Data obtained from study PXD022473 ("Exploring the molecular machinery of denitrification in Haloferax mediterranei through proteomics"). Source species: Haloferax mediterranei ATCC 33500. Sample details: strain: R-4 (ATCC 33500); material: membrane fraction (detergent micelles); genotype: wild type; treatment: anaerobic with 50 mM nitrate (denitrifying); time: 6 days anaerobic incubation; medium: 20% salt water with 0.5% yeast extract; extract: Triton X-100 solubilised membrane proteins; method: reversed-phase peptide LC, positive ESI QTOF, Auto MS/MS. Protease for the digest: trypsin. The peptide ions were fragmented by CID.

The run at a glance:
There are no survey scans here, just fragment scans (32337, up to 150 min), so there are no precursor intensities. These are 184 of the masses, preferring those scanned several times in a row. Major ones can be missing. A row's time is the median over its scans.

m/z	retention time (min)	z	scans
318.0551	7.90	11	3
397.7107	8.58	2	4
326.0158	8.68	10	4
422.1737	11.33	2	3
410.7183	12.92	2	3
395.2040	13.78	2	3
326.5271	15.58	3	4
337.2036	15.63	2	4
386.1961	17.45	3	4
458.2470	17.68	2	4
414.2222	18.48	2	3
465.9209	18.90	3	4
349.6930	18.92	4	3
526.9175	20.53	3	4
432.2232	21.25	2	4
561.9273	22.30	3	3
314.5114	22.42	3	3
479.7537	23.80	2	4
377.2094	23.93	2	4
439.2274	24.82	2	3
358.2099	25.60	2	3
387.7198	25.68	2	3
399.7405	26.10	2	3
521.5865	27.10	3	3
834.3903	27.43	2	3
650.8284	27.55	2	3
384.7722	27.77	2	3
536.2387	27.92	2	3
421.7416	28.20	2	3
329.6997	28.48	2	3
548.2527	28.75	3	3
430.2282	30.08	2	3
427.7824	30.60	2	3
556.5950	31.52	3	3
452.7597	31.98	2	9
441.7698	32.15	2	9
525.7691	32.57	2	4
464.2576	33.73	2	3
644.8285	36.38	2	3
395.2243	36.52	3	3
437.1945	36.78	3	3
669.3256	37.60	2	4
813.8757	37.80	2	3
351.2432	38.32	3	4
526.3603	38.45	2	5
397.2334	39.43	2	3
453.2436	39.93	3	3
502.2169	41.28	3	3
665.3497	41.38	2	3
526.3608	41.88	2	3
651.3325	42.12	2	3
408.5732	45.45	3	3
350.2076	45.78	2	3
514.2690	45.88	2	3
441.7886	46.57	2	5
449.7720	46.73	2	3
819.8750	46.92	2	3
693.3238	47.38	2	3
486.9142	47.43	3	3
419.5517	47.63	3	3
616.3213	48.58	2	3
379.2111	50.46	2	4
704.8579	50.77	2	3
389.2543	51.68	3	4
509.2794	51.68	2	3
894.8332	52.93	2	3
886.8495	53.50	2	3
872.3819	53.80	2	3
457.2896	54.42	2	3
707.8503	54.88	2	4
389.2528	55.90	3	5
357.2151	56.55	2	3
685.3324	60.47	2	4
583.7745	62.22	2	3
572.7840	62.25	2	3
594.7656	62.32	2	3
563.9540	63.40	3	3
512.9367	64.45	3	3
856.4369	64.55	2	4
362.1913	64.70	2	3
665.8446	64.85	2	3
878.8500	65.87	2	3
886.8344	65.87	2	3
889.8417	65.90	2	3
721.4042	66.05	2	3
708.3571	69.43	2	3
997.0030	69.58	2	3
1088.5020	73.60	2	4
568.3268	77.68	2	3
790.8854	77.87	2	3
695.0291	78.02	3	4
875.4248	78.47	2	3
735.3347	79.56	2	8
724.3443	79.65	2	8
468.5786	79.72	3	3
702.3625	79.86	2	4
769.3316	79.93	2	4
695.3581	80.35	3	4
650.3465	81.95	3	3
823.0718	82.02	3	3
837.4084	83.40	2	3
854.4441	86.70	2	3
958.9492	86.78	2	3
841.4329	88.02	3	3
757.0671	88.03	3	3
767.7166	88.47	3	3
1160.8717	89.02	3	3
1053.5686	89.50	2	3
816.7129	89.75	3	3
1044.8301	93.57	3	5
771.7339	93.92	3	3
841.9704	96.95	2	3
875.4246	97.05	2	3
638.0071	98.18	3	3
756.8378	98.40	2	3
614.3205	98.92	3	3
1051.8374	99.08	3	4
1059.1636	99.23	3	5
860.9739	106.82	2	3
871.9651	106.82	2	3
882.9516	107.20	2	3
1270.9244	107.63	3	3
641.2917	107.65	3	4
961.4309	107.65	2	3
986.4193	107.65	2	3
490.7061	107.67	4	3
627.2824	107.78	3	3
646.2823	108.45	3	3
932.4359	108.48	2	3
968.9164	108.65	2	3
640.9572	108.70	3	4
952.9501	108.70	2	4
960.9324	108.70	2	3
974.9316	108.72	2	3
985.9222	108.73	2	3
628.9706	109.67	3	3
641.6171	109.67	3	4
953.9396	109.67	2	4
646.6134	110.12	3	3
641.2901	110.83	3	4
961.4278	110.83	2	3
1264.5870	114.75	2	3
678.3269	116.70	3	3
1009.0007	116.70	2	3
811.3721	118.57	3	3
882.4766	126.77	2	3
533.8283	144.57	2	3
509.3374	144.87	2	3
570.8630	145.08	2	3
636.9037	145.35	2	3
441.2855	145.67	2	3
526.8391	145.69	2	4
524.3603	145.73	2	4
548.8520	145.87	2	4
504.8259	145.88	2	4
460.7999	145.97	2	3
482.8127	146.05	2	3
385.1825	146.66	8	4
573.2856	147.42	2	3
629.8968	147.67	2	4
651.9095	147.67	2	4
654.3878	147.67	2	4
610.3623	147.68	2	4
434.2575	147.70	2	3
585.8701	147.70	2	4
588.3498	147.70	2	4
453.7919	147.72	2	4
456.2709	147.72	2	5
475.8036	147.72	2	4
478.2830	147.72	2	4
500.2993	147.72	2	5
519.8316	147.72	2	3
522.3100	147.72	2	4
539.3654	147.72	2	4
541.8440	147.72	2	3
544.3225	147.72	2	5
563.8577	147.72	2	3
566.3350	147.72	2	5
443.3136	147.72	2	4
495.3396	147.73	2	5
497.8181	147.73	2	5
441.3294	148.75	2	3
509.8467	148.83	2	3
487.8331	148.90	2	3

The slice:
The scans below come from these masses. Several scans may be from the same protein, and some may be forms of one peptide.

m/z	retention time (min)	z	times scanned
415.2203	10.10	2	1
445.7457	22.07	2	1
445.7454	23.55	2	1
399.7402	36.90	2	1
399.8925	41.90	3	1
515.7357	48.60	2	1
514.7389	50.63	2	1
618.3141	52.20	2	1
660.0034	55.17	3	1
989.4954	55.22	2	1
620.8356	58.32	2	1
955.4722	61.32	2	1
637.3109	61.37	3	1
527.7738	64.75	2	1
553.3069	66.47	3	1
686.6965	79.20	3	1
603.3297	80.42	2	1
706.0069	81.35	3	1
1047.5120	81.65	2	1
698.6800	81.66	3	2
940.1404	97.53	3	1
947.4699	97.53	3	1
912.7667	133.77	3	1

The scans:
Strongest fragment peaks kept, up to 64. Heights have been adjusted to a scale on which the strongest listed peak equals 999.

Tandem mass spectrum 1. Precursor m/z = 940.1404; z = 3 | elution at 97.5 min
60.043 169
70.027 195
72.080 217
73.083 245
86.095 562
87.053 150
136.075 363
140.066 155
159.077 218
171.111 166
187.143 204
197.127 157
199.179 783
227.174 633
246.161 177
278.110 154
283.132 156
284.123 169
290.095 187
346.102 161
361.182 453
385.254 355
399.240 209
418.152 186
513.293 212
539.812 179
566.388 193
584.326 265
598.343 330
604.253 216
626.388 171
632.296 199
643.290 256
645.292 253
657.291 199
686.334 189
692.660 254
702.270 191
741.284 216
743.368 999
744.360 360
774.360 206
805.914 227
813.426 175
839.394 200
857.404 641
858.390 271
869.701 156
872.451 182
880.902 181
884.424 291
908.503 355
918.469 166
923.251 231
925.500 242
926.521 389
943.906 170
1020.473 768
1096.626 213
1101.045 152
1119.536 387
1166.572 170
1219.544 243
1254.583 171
Suggested sequence: LIEDLGATIVAVSDSSGAVYNPDGIDAR
Est. probability: 90%
What each peak is:
y2 246.16
y3 361.18
y7 743.37
y8 857.40
y9 1020.47
y10 1119.54
b2 227.17
b5 584.33
b8 813.43
b9 926.52
b11 1096.63
y8-H2O 839.39
b9-H2O 908.50
a2 199.18
internal LG 171.11
internal YN 278.11
Imm-S 60.04
Imm-V 72.08
Imm-L/I 86.10
Imm-Y 136.08

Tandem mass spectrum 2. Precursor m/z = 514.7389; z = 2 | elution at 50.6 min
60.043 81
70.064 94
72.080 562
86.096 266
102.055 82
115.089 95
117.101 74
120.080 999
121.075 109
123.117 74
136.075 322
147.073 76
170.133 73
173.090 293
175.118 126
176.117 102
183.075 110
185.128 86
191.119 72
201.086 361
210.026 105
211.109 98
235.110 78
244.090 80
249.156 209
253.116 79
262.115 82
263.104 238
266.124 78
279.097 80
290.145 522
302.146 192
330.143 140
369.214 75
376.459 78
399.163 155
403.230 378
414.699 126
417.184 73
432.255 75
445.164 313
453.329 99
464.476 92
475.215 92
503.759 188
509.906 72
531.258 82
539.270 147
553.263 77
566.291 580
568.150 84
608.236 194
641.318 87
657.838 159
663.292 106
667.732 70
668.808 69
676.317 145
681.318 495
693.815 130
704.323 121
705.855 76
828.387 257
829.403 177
Suggested sequence: EAFDYLDR
Est. probability: 99%
What each peak is:
y1 175.12
y2 290.15
y3 403.23
y4 566.29
y5 681.32
y6 828.39
y6++ 414.70
b2 201.09
b2-H2O 183.08
b3-H2O 330.14
b4-H2O 445.16
b5-H2O 608.24
a1 102.06
a2 173.09
internal FD 263.10
internal DY 279.10
Imm-L/I 86.10
Imm-F 120.08
Imm-Y 136.08

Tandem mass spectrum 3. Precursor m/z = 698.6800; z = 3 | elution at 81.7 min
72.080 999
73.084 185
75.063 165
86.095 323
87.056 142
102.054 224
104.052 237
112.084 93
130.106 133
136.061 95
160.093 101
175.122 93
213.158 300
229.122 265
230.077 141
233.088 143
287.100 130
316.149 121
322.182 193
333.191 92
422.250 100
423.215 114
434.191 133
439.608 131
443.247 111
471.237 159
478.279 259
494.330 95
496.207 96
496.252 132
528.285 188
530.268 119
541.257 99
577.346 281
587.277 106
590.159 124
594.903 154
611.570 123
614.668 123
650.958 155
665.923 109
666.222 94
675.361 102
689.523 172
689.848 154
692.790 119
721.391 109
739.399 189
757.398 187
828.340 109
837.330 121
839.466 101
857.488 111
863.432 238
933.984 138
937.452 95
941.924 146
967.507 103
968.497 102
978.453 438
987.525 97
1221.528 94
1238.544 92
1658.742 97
Suggested sequence: VLETNLSVEMDNGDVGVFR
Est. probability: 99%
What each peak is:
y1 175.12
y2 322.18
y4 478.28
y5 577.35
y8 863.43
y9 978.45
y11 1238.54
b2 213.16
b4 443.25
b7 757.40
y8-H2O++ 423.22
y11-NH3 1221.53
b7-H2O 739.40
b8-NH3 839.47
b9-H2O 967.51
b9-NH3 968.50
internal DN 230.08
internal SVE 316.15
Imm-V 72.08
Imm-L/I 86.10
Imm-N 87.06
Imm-E 102.05
Imm-M 104.05
Imm-V 13C 73.08

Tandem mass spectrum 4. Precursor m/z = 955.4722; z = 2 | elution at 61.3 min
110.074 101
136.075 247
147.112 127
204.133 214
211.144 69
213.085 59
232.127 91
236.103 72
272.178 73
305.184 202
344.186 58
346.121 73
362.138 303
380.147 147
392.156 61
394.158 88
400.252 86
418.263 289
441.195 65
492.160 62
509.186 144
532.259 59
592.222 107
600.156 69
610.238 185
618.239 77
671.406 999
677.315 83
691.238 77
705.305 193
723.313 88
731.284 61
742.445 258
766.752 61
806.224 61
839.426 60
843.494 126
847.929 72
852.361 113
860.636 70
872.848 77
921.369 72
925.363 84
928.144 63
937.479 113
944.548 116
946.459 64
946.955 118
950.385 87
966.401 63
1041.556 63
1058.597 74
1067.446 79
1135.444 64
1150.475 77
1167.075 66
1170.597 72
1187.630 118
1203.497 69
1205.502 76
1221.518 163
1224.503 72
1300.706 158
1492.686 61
Suggested sequence: DTYETLENTTAPGVITGK
Est. probability: 99%
What each peak is:
y1 147.11
y2 204.13
y3 305.18
y4 418.26
y7 671.41
y8 742.45
y9 843.49
y10 944.55
y11 1058.60
y12 1187.63
y13 1300.71
b3 380.15
b4 509.19
b5 610.24
b6 723.31
b7 852.36
b8 966.40
b9 1067.45
b14 1492.69
y4-H2O 400.25
y11-NH3 1041.56
y12-NH3 1170.60
b3-H2O 362.14
b5-H2O 592.22
b6-H2O 705.31
b10-H2O 1150.48
b11-H2O 1221.52
p-H2O++ 946.46
p-NH3++ 946.96
internal TYE 394.16
Imm-Y 136.08

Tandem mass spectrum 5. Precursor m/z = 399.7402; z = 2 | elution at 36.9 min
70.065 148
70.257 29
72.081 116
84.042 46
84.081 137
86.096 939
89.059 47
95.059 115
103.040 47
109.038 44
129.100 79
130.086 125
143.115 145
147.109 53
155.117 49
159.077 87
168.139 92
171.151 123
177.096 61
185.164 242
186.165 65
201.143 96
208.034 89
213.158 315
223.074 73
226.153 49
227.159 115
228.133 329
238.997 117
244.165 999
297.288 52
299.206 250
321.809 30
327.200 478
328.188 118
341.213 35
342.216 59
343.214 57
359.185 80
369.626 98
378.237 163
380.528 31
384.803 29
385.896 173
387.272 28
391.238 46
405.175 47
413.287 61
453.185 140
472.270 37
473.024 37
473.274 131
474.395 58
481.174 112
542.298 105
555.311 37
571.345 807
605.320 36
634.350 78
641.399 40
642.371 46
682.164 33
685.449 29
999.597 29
Suggested sequence: GGIVIDPK
Est. probability: 90%
What each peak is:
y2 244.17
y4 472.27
y5 571.35
b3 228.13
b4 327.20
b6 555.31
y1-NH3 130.09
y2-H2O 226.15
b7-H2O 634.35
a4 299.21
internal IV-CO 185.16
internal IV 213.16
internal VID 328.19
Imm-P 70.07
Imm-V 72.08
Imm-K-NH3 84.08
Imm-L/I 86.10
internal IV-CO 13C 186.17

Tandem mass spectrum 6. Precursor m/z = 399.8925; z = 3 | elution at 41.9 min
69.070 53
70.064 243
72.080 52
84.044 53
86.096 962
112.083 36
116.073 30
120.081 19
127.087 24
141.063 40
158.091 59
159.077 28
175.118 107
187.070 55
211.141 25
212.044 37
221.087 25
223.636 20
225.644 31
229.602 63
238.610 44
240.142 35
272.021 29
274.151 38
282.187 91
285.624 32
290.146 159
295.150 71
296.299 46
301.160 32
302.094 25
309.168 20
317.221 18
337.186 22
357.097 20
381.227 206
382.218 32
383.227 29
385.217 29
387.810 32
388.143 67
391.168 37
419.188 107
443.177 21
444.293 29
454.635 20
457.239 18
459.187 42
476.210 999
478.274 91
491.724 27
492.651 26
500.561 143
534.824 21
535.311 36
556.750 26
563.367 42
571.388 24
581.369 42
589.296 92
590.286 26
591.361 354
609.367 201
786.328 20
Suggested sequence: ELRPLIGEDR
Est. probability: 99%
What each peak is:
y1 175.12
y2 290.15
y3 419.19
y4 476.21
y4++ 238.61
y5 589.30
y5++ 295.15
y8++ 478.27
b5 609.37
y1-NH3 158.09
y4-NH3 459.19
y4-H2O++ 229.60
b3-H2O 381.23
b5-H2O 591.36
internal GE-CO 159.08
internal GE 187.07
Imm-P 70.06
Imm-E-H2O 84.04
Imm-L/I 86.10

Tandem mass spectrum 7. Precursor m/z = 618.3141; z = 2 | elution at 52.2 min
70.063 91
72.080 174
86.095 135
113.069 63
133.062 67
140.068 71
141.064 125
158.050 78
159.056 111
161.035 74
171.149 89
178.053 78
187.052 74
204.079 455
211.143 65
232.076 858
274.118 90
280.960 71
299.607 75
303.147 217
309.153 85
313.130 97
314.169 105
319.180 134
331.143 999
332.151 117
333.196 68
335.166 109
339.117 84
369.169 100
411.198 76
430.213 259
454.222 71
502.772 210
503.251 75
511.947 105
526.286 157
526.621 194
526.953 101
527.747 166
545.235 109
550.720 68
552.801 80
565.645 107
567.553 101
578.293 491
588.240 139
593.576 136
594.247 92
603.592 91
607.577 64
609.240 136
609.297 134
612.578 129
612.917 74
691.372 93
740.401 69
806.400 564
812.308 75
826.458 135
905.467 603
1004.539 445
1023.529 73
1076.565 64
Suggested sequence: C(cam)AVVDIPYGGGK
Est. probability: 90%
What each peak is:
y6 578.29
y7 691.37
y8 806.40
y9 905.47
y10 1004.54
y10++ 502.77
b2 232.08
b3 331.14
b4 430.21
b5 545.24
b3-H2O 313.13
a2 204.08
a3 303.15
p-H2O++ 609.30
internal IP 211.14
internal VVD 314.17
Imm-P 70.06
Imm-V 72.08
Imm-L/I 86.10

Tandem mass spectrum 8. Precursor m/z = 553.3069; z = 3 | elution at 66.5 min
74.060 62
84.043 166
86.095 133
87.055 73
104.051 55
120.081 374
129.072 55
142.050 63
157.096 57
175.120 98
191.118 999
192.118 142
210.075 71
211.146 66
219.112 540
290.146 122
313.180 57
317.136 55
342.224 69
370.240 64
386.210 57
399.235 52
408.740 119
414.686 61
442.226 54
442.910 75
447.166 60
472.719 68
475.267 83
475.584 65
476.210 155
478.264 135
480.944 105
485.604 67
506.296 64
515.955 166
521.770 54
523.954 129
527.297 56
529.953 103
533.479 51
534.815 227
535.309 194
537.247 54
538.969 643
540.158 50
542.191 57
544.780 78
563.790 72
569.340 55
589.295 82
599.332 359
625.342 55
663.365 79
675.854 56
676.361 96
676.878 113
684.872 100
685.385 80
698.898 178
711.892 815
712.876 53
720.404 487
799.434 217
Compared with scan 6, the neutral mass is about 460.24 Da heavier. The peaks in common include scan 6's y1, y4, y5 and y8++.
Suggested sequence: AFAK(carb)ELRPLIGEDR
Est. probability: 90%
What each peak is:
y1 175.12
y4 476.21
y5 589.30
y7 799.43
y8++ 478.26
y9++ 534.82
y10++ 599.33
y12++ 720.40
b2 219.11
b3 290.15
b9++ 535.31
b12++ 684.87
y12-NH3++ 711.89
b12-NH3++ 676.36
a2 191.12
internal PL 211.15
internal ELR 399.24
Imm-L/I 86.10
Imm-F 120.08

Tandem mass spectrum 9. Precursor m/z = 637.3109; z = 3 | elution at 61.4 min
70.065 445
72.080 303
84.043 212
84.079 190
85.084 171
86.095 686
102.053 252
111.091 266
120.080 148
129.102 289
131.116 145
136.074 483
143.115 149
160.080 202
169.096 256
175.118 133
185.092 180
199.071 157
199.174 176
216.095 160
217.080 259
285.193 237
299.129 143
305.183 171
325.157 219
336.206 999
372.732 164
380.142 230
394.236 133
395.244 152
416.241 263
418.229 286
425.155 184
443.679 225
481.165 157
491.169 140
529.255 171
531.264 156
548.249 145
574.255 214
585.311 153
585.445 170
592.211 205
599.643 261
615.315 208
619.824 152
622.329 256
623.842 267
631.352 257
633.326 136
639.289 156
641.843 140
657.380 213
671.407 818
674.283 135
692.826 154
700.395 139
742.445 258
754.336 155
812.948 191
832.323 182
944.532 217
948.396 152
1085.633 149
Same neutral mass as scan 4, at another charge and at about the same time. The peaks in common include that scan's b3, y3, y7, y8 and y10.
Suggested sequence: DTYETLENTTAPGVITGK
Est. probability: 90%
What each peak is:
y3 305.18
y7 671.41
y7++ 336.21
y8 742.45
y10 944.53
b2 217.08
b3 380.14
y1-H2O 129.10
y12-H2O++ 585.31
y13-H2O++ 641.84
b2-H2O 199.07
b4-H2O 491.17
b5-H2O 592.21
b8-H2O 948.40
Imm-P 70.07
Imm-V 72.08
Imm-E-H2O 84.04
Imm-K-NH3 84.08
Imm-L/I 86.10
Imm-E 102.05
Imm-Y 136.07

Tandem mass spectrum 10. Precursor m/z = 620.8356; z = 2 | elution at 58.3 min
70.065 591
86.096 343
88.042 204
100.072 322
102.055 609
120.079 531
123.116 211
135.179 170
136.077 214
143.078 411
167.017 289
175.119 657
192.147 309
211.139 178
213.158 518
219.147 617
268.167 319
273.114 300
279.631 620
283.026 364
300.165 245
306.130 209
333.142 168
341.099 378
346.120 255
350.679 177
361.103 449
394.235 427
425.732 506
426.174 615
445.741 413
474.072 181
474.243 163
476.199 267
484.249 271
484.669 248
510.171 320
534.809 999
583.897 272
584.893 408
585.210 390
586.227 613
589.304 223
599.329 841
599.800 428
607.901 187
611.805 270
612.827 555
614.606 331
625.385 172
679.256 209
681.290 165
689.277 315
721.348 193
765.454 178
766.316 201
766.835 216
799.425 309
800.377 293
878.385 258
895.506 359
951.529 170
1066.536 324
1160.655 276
Against scan 8, this peptide measures about 417.24 Da lighter. Recurring here: scan 8's y1, y5, y7 and y9++.
Suggested sequence: (carb)-ELRPLIGEDR
Est. probability: 50%
Runners-up: other - 50%
What each peak is:
y1 175.12
y5 589.30
y7 799.43
y9++ 534.81
b6 765.45
b8 951.53
b9 1066.54
y2-NH3 273.11
Imm-P 70.07
Imm-L/I 86.10
Imm-E 102.06

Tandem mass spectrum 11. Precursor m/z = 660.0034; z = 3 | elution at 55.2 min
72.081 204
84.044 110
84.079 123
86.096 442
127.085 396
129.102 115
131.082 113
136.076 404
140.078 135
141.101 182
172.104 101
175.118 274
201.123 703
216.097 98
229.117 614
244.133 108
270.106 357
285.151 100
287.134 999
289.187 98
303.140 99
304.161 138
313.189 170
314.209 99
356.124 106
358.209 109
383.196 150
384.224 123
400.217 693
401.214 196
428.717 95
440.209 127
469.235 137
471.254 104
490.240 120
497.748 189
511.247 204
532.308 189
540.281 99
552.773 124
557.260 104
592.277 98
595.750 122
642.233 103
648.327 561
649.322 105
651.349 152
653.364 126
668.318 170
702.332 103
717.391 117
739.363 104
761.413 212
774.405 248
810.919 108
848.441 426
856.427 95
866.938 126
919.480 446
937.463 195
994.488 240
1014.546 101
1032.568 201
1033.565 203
Suggested sequence: DIEGATVAVQGYGNAGSVAAK
Est. probability: 90%
What each peak is:
y3 289.19
y6 532.31
y8 717.39
y9 774.41
y10 937.46
y10++ 469.24
y11 994.49
y11++ 497.75
y18++ 810.92
b2 229.12
b9 856.43
y1-H2O 129.10
y10-H2O 919.48
y12-H2O++ 552.77
y19-NH3++ 866.94
b7-H2O 668.32
b8-H2O 739.36
a2 201.12
internal AGS 216.10
internal VQG 285.15
Imm-V 72.08
Imm-E-H2O 84.04
Imm-K-NH3 84.08
Imm-L/I 86.10
Imm-Y 136.08

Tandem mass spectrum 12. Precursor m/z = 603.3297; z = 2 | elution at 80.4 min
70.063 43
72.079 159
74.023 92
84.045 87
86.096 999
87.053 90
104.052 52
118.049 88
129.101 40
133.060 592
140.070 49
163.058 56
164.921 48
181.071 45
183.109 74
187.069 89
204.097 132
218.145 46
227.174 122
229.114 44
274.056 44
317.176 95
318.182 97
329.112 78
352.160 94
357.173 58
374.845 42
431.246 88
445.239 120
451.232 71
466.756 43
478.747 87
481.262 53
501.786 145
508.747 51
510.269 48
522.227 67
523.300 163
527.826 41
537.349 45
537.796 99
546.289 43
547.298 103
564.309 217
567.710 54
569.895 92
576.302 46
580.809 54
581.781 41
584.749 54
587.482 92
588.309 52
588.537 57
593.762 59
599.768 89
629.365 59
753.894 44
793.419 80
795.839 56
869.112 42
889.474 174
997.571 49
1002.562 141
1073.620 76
Suggested sequence: DVHVLPDILAN
Est. probability: 99%
What each peak is:
y1 133.06
y2 204.10
y3 317.18
b3 352.16
b4 451.23
b5 564.31
b8 889.47
b8++ 445.24
b9 1002.56
b9++ 501.79
y2-NH3 187.07
internal IL 227.17
Imm-P 70.06
Imm-V 72.08
Imm-L/I 86.10

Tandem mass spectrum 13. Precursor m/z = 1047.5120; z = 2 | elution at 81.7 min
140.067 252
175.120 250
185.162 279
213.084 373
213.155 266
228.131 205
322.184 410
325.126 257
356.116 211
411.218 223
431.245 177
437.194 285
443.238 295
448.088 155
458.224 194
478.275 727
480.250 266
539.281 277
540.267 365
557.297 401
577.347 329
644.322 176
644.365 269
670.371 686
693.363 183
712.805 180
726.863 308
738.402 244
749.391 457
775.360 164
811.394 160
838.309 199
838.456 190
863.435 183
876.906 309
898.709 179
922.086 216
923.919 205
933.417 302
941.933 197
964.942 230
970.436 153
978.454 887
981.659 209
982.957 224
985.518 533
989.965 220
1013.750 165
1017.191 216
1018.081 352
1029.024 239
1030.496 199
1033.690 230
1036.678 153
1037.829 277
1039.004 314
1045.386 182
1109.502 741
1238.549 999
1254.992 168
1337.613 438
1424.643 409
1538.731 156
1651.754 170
Same neutral mass as scan 3, at another charge and at about the same time. Recurring here: scan 3's y1, y2, y4, y5, y8, y9 and y11.
Suggested sequence: VLETNLSVEMDNGDVGVFR
Est. probability: 99%
What each peak is:
y1 175.12
y2 322.18
y4 478.28
y5 577.35
y7 749.39
y8 863.44
y9 978.45
y10 1109.50
y11 1238.55
y12 1337.61
y13 1424.64
y15 1651.75
y16++ 876.91
b5 557.30
b6 670.37
b9 985.52
b5-H2O 539.28
b5-NH3 540.27
b8-H2O 838.46
a2 185.16
p-NH3++ 1039.00
internal NL 228.13
internal LETN 458.22

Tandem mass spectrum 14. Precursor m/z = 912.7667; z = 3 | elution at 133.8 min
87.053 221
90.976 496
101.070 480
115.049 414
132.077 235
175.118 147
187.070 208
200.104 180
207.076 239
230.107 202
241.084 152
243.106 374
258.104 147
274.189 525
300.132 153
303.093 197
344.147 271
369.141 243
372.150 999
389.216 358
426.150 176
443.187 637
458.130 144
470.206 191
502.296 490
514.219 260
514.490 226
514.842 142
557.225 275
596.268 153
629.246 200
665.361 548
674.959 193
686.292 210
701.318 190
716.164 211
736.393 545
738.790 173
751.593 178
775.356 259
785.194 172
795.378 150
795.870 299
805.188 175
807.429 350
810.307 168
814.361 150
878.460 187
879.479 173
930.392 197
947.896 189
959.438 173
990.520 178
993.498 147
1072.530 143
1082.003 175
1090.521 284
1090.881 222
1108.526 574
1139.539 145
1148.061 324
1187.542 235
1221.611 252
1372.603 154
Suggested sequence: (carb)-AQEANPFESLQEQIDDAAAYLDVR
Est. probability: 90%
What each peak is:
y1 175.12
y2 274.19
y3 389.22
y4 502.30
y5 665.36
y6 736.39
y7 807.43
y8 878.46
y9 993.50
y10 1108.53
y11 1221.61
y19++ 1090.52
b1 115.05
b2 243.11
b3 372.15
b4 443.19
b5 557.23
b8 930.39
y14-NH3++ 795.38
y19-NH3++ 1082.00
internal DA 187.07
Imm-Q 101.07

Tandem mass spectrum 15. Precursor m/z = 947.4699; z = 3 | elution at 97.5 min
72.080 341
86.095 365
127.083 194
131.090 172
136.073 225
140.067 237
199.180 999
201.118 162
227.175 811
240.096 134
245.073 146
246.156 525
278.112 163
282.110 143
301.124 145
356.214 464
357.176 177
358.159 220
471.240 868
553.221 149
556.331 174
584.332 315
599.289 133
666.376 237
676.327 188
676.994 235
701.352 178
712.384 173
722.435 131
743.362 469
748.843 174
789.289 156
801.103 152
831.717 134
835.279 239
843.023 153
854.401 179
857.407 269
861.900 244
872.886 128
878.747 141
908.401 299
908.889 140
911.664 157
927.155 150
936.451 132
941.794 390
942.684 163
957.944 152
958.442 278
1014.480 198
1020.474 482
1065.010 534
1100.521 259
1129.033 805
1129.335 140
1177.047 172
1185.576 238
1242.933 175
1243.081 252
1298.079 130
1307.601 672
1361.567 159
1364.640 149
Compared with scan 1, the neutral mass is about 21.99 Da heavier. Recurring here: scan 1's b2, b5, y2, y7, y8 and y9.
Suggested sequence: LIEDLGATIVAVSDSSGAVYNPDGIDAR with a sodium ion in place of a proton (+21.982 Da); the site is not settled
Est. probability: 90%
What each peak is:
y2 246.16
y7 743.36
y8 857.41
y9 1020.47
y17++ 872.89
y18++ 908.40
y19++ 957.94
y20++ 1014.48
y21++ 1065.01
y22++ 1100.52
y23++ 1129.03
y24++ 1185.58
y25++ 1243.08
y26++ 1307.60
b2 227.18
b3 356.21
b4 471.24
b5 584.33
b7 712.38
y24-NH3++ 1177.05
a2 199.18
a5 556.33
p-NH3+++ 941.79
internal ED 245.07
internal YN 278.11
internal DLGA 357.18
internal IED 358.16
Imm-V 72.08
Imm-L/I 86.10
Imm-Y 136.07
y19++ 13C 958.44

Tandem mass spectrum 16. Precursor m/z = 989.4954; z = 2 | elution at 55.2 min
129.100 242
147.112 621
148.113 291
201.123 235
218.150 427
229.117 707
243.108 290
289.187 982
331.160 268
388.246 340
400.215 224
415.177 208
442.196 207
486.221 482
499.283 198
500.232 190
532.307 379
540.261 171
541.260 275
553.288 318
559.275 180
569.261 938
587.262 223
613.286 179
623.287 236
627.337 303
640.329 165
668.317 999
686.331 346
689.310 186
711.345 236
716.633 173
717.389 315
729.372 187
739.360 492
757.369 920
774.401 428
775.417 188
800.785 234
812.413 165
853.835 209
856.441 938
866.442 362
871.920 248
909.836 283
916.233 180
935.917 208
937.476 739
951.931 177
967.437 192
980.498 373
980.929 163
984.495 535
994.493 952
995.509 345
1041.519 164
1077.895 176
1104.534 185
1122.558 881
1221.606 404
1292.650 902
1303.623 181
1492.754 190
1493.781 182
Same neutral mass as scan 11, at another charge and at about the same time. The peaks in common include that scan's b2, b9, y3, y6, y8, y9, y10 and y11.
Suggested sequence: DIEGATVAVQGYGNAGSVAAK
Est. probability: 99%
What each peak is:
y1 147.11
y2 218.15
y3 289.19
y6 532.31
y8 717.39
y9 774.40
y10 937.48
y11 994.49
y12 1122.56
y13 1221.61
y14 1292.65
y16 1492.75
b2 229.12
b4 415.18
b5 486.22
b6 587.26
b7 686.33
b8 757.37
b9 856.44
b10 984.50
b11 1041.52
y12-H2O 1104.53
y19-H2O++ 866.44
b6-H2O 569.26
b7-H2O 668.32
b8-H2O 739.36
a2 201.12
a8 729.37
p-H2O++ 980.50
internal GNA 243.11

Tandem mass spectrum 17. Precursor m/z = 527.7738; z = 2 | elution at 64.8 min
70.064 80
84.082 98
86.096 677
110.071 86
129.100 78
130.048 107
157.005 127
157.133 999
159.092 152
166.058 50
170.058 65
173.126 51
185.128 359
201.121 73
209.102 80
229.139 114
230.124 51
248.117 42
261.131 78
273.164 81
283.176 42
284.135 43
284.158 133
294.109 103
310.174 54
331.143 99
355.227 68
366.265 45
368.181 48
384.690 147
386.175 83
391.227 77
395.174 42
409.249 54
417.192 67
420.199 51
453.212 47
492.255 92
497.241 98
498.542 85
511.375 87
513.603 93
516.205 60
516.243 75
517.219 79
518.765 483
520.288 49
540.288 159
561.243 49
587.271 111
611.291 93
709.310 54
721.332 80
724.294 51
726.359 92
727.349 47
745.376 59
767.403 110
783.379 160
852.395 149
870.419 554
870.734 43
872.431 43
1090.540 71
Suggested sequence: ALSGWMVYK
Est. probability: 99%
What each peak is:
y2 310.17
y3 409.25
y4 540.29
y5 726.36
y6 783.38
y7 870.42
y8++ 492.26
b2 185.13
b7 745.38
y7-H2O 852.40
b5-H2O 497.24
b7-H2O 727.35
a2 157.13
p-H2O++ 518.77
internal SGW 331.14
Imm-K-NH3 84.08
Imm-L/I 86.10
Imm-W 159.09

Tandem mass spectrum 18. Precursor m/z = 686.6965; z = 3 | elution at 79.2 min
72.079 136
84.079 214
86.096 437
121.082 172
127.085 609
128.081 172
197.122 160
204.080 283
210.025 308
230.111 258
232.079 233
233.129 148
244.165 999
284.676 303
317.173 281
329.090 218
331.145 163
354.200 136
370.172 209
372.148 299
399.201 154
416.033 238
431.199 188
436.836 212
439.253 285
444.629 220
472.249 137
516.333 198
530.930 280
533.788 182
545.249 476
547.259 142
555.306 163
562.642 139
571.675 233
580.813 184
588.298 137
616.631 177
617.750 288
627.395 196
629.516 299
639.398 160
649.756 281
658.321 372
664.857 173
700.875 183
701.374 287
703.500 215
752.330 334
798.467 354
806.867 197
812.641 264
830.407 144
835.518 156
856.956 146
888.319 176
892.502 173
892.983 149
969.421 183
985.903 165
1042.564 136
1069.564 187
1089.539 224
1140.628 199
Suggested sequence: C(cam)AVVDIPYGGGK(carb)GGIVIDPK
Est. probability: 40%
Runners-up: other - 60%
What each peak is:
y2 244.17
y8 798.47
y12 1140.63
y14++ 700.88
b2 232.08
b3 331.15
b5 545.25
b6 658.32
y11-NH3++ 533.79
a2 204.08
Imm-V 72.08
Imm-L/I 86.10
y14++ 13C 701.37

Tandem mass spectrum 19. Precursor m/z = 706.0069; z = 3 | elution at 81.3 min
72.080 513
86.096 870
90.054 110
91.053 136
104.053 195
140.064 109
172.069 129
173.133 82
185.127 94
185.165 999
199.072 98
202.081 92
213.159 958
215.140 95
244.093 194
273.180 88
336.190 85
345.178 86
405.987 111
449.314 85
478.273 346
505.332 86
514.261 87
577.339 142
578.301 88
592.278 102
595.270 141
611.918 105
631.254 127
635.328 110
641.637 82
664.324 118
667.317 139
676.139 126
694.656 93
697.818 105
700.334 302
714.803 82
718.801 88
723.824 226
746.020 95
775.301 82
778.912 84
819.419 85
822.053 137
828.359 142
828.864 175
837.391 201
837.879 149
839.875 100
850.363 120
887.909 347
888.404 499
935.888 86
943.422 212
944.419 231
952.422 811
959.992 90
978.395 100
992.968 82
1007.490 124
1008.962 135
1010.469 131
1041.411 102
Suggested sequence: VLETNLSVEMDNGDVGVFR + a sodium ion in place of a proton (+21.982 Da) (site open)
Est. probability: 30%
Runners-up: other - 70%
What each peak is:
y4 478.27
y5 577.34
y13++ 723.82
y15++ 837.39
y16++ 887.91
y17++ 952.42
y18++ 1008.96
b2 213.16
b9 1007.49
y13-H2O++ 714.80
y15-H2O++ 828.36
y15-NH3++ 828.86
y17-H2O++ 943.42
a2 185.17
p-NH3+++ 700.33
internal NG 172.07
Imm-V 72.08
Imm-L/I 86.10
Imm-M 104.05
y16++ 13C 888.40

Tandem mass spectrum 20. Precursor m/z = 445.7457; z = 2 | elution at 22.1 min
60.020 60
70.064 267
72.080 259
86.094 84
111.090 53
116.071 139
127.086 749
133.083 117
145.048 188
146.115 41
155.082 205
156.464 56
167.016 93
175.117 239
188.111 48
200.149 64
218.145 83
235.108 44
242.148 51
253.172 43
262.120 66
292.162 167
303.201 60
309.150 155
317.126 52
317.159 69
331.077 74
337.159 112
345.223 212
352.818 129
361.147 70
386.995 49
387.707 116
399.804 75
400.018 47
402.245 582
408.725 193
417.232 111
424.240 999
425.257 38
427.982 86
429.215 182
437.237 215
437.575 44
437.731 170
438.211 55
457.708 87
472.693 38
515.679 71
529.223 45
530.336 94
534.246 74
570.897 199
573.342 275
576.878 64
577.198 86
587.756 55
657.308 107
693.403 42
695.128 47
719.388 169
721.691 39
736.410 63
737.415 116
Suggested sequence: GPYK(carb)GGIR
Est. probability: 65%
Runners-up: GPYK(carb)GGLR - 20%
I/L variants: identical fragment masses.
What each peak is, taking the likeliest candidate:
y1 175.12
y3 345.22
y4 402.25
y5 573.34
y6 736.41
y7++ 417.23
b2 155.08
y6-NH3 719.39
y7-NH3++ 408.73
a2 127.09
p-NH3++ 437.24
Imm-P 70.06
Imm-L/I 86.09

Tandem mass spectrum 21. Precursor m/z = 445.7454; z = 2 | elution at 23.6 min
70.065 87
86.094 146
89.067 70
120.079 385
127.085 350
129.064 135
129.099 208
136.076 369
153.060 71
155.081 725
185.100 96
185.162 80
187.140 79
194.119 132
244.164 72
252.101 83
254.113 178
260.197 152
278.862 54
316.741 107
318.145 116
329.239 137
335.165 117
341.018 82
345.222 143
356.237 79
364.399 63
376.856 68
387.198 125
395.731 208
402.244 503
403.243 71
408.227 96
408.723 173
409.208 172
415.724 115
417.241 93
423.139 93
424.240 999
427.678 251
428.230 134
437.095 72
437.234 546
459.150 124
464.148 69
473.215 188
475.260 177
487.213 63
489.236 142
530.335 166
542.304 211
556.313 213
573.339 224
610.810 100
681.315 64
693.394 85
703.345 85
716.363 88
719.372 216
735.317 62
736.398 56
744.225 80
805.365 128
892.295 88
Suggested sequence: GPYK(carb)GGIR
Est. probability: 65%
Runners-up: GPYK(carb)GGLR - 20%; other - 15%
I/L variants: identical fragment masses.
What each peak is, taking the likeliest candidate:
y3 345.22
y4 402.24
y5 573.34
y6 736.40
y7++ 417.24
b2 155.08
b3 318.15
b4 489.24
b7 716.36
y5-NH3 556.31
y6-NH3 719.37
y7-NH3++ 408.72
a2 127.09
p-NH3++ 437.23
Imm-P 70.07
Imm-L/I 86.09
Imm-Y 136.08

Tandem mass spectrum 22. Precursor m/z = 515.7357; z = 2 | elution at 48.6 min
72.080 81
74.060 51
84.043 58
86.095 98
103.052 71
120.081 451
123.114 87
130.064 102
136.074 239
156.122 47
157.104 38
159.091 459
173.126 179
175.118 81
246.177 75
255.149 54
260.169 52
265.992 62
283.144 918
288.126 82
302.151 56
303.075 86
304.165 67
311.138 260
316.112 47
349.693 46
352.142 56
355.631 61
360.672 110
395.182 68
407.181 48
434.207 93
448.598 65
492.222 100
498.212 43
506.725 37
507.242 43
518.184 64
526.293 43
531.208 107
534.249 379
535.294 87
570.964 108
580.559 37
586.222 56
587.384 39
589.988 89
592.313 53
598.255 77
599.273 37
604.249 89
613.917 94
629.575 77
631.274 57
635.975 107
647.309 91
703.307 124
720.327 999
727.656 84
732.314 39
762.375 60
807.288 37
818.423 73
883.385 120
Suggested sequence: FYWTEER
Est. probability: 99%
What each peak is:
y1 175.12
y2 304.17
y4 534.25
y5 720.33
y5++ 360.67
y6 883.39
b2 311.14
b4 598.26
y5-NH3 703.31
a2 283.14
p-H2O++ 506.73
Imm-T 74.06
Imm-E-H2O 84.04
Imm-F 120.08
Imm-Y 136.07
Imm-W 159.09

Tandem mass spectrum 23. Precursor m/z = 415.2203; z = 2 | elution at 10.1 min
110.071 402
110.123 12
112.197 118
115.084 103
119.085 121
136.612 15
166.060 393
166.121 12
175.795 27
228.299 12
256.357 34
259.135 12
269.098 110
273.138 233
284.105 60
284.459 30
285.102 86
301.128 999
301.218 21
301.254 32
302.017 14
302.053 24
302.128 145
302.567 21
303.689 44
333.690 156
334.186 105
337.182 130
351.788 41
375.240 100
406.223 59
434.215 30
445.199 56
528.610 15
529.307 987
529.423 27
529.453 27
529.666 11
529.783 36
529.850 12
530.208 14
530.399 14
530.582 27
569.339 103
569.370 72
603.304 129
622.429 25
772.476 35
Suggested sequence: YHPGVTR
Est. probability: 65%
Runners-up: other - 35%
What each peak is:
y3 375.24
y5 529.31
y6++ 333.69
b2 301.13
a2 273.14
Imm-H 110.07

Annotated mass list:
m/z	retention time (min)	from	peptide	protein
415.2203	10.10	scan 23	YHPGVTR (uncertain)	gdhA1, if the peptide is right
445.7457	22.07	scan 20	GPYK(carb)GGIR (I or L uncertain)	gdhA1
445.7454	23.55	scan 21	GPYK(carb)GGIR (I or L uncertain)	gdhA1
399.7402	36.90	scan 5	GGIVIDPK	gdhA1
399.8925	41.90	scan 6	ELRPLIGEDR	gdhA1
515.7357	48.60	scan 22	FYWTEER	gdhA1
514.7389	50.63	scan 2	EAFDYLDR	gdhA1
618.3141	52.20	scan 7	C(cam)AVVDIPYGGGK	gdhA1
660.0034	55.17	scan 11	DIEGATVAVQGYGNAGSVAAK	gdhA1
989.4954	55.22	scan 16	DIEGATVAVQGYGNAGSVAAK	gdhA1
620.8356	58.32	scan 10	(carb)-ELRPLIGEDR (uncertain)	gdhA1, if the peptide is right
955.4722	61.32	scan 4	DTYETLENTTAPGVITGK	gdhA1
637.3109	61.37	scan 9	DTYETLENTTAPGVITGK	gdhA1
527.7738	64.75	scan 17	ALSGWMVYK	gdhA1
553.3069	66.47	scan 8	AFAK(carb)ELRPLIGEDR	gdhA1
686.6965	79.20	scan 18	C(cam)AVVDIPYGGGK(carb)GGIVIDPK (only a guess)	gdhA1, if the peptide is right
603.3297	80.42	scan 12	DVHVLPDILAN	gdhA1
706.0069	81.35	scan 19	VLETNLSVEMDNGDVGVFR with a sodium ion in place of a proton (+21.982 Da) (unlocalised) (only a guess)	gdhA1, if the peptide is right
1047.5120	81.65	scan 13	VLETNLSVEMDNGDVGVFR	gdhA1
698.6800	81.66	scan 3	VLETNLSVEMDNGDVGVFR	gdhA1
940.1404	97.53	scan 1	LIEDLGATIVAVSDSSGAVYNPDGIDAR	gdhA1
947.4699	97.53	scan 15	LIEDLGATIVAVSDSSGAVYNPDGIDAR + a sodium ion in place of a proton (+21.982 Da) (site open)	gdhA1
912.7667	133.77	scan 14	(carb)-AQEANPFESLQEQIDDAAAYLDVR	gdhA1

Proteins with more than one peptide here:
- Scans 1, 2, 3, 4, 5, 6, 7, 8, 9, 11, 12, 13, 14, 15, 16, 17, 20, 21 and 22: 14 peptides of Glutamate dehydrogenase (gdhA1, I3R4R5). These scans cover residues 2-25, 38-56, 67-74, 86-114, 127-140, 159-176, 200-256, 332-342 and 360-366 of its 417 residues. Scans 10, 18, 19 and 23 may belong here too.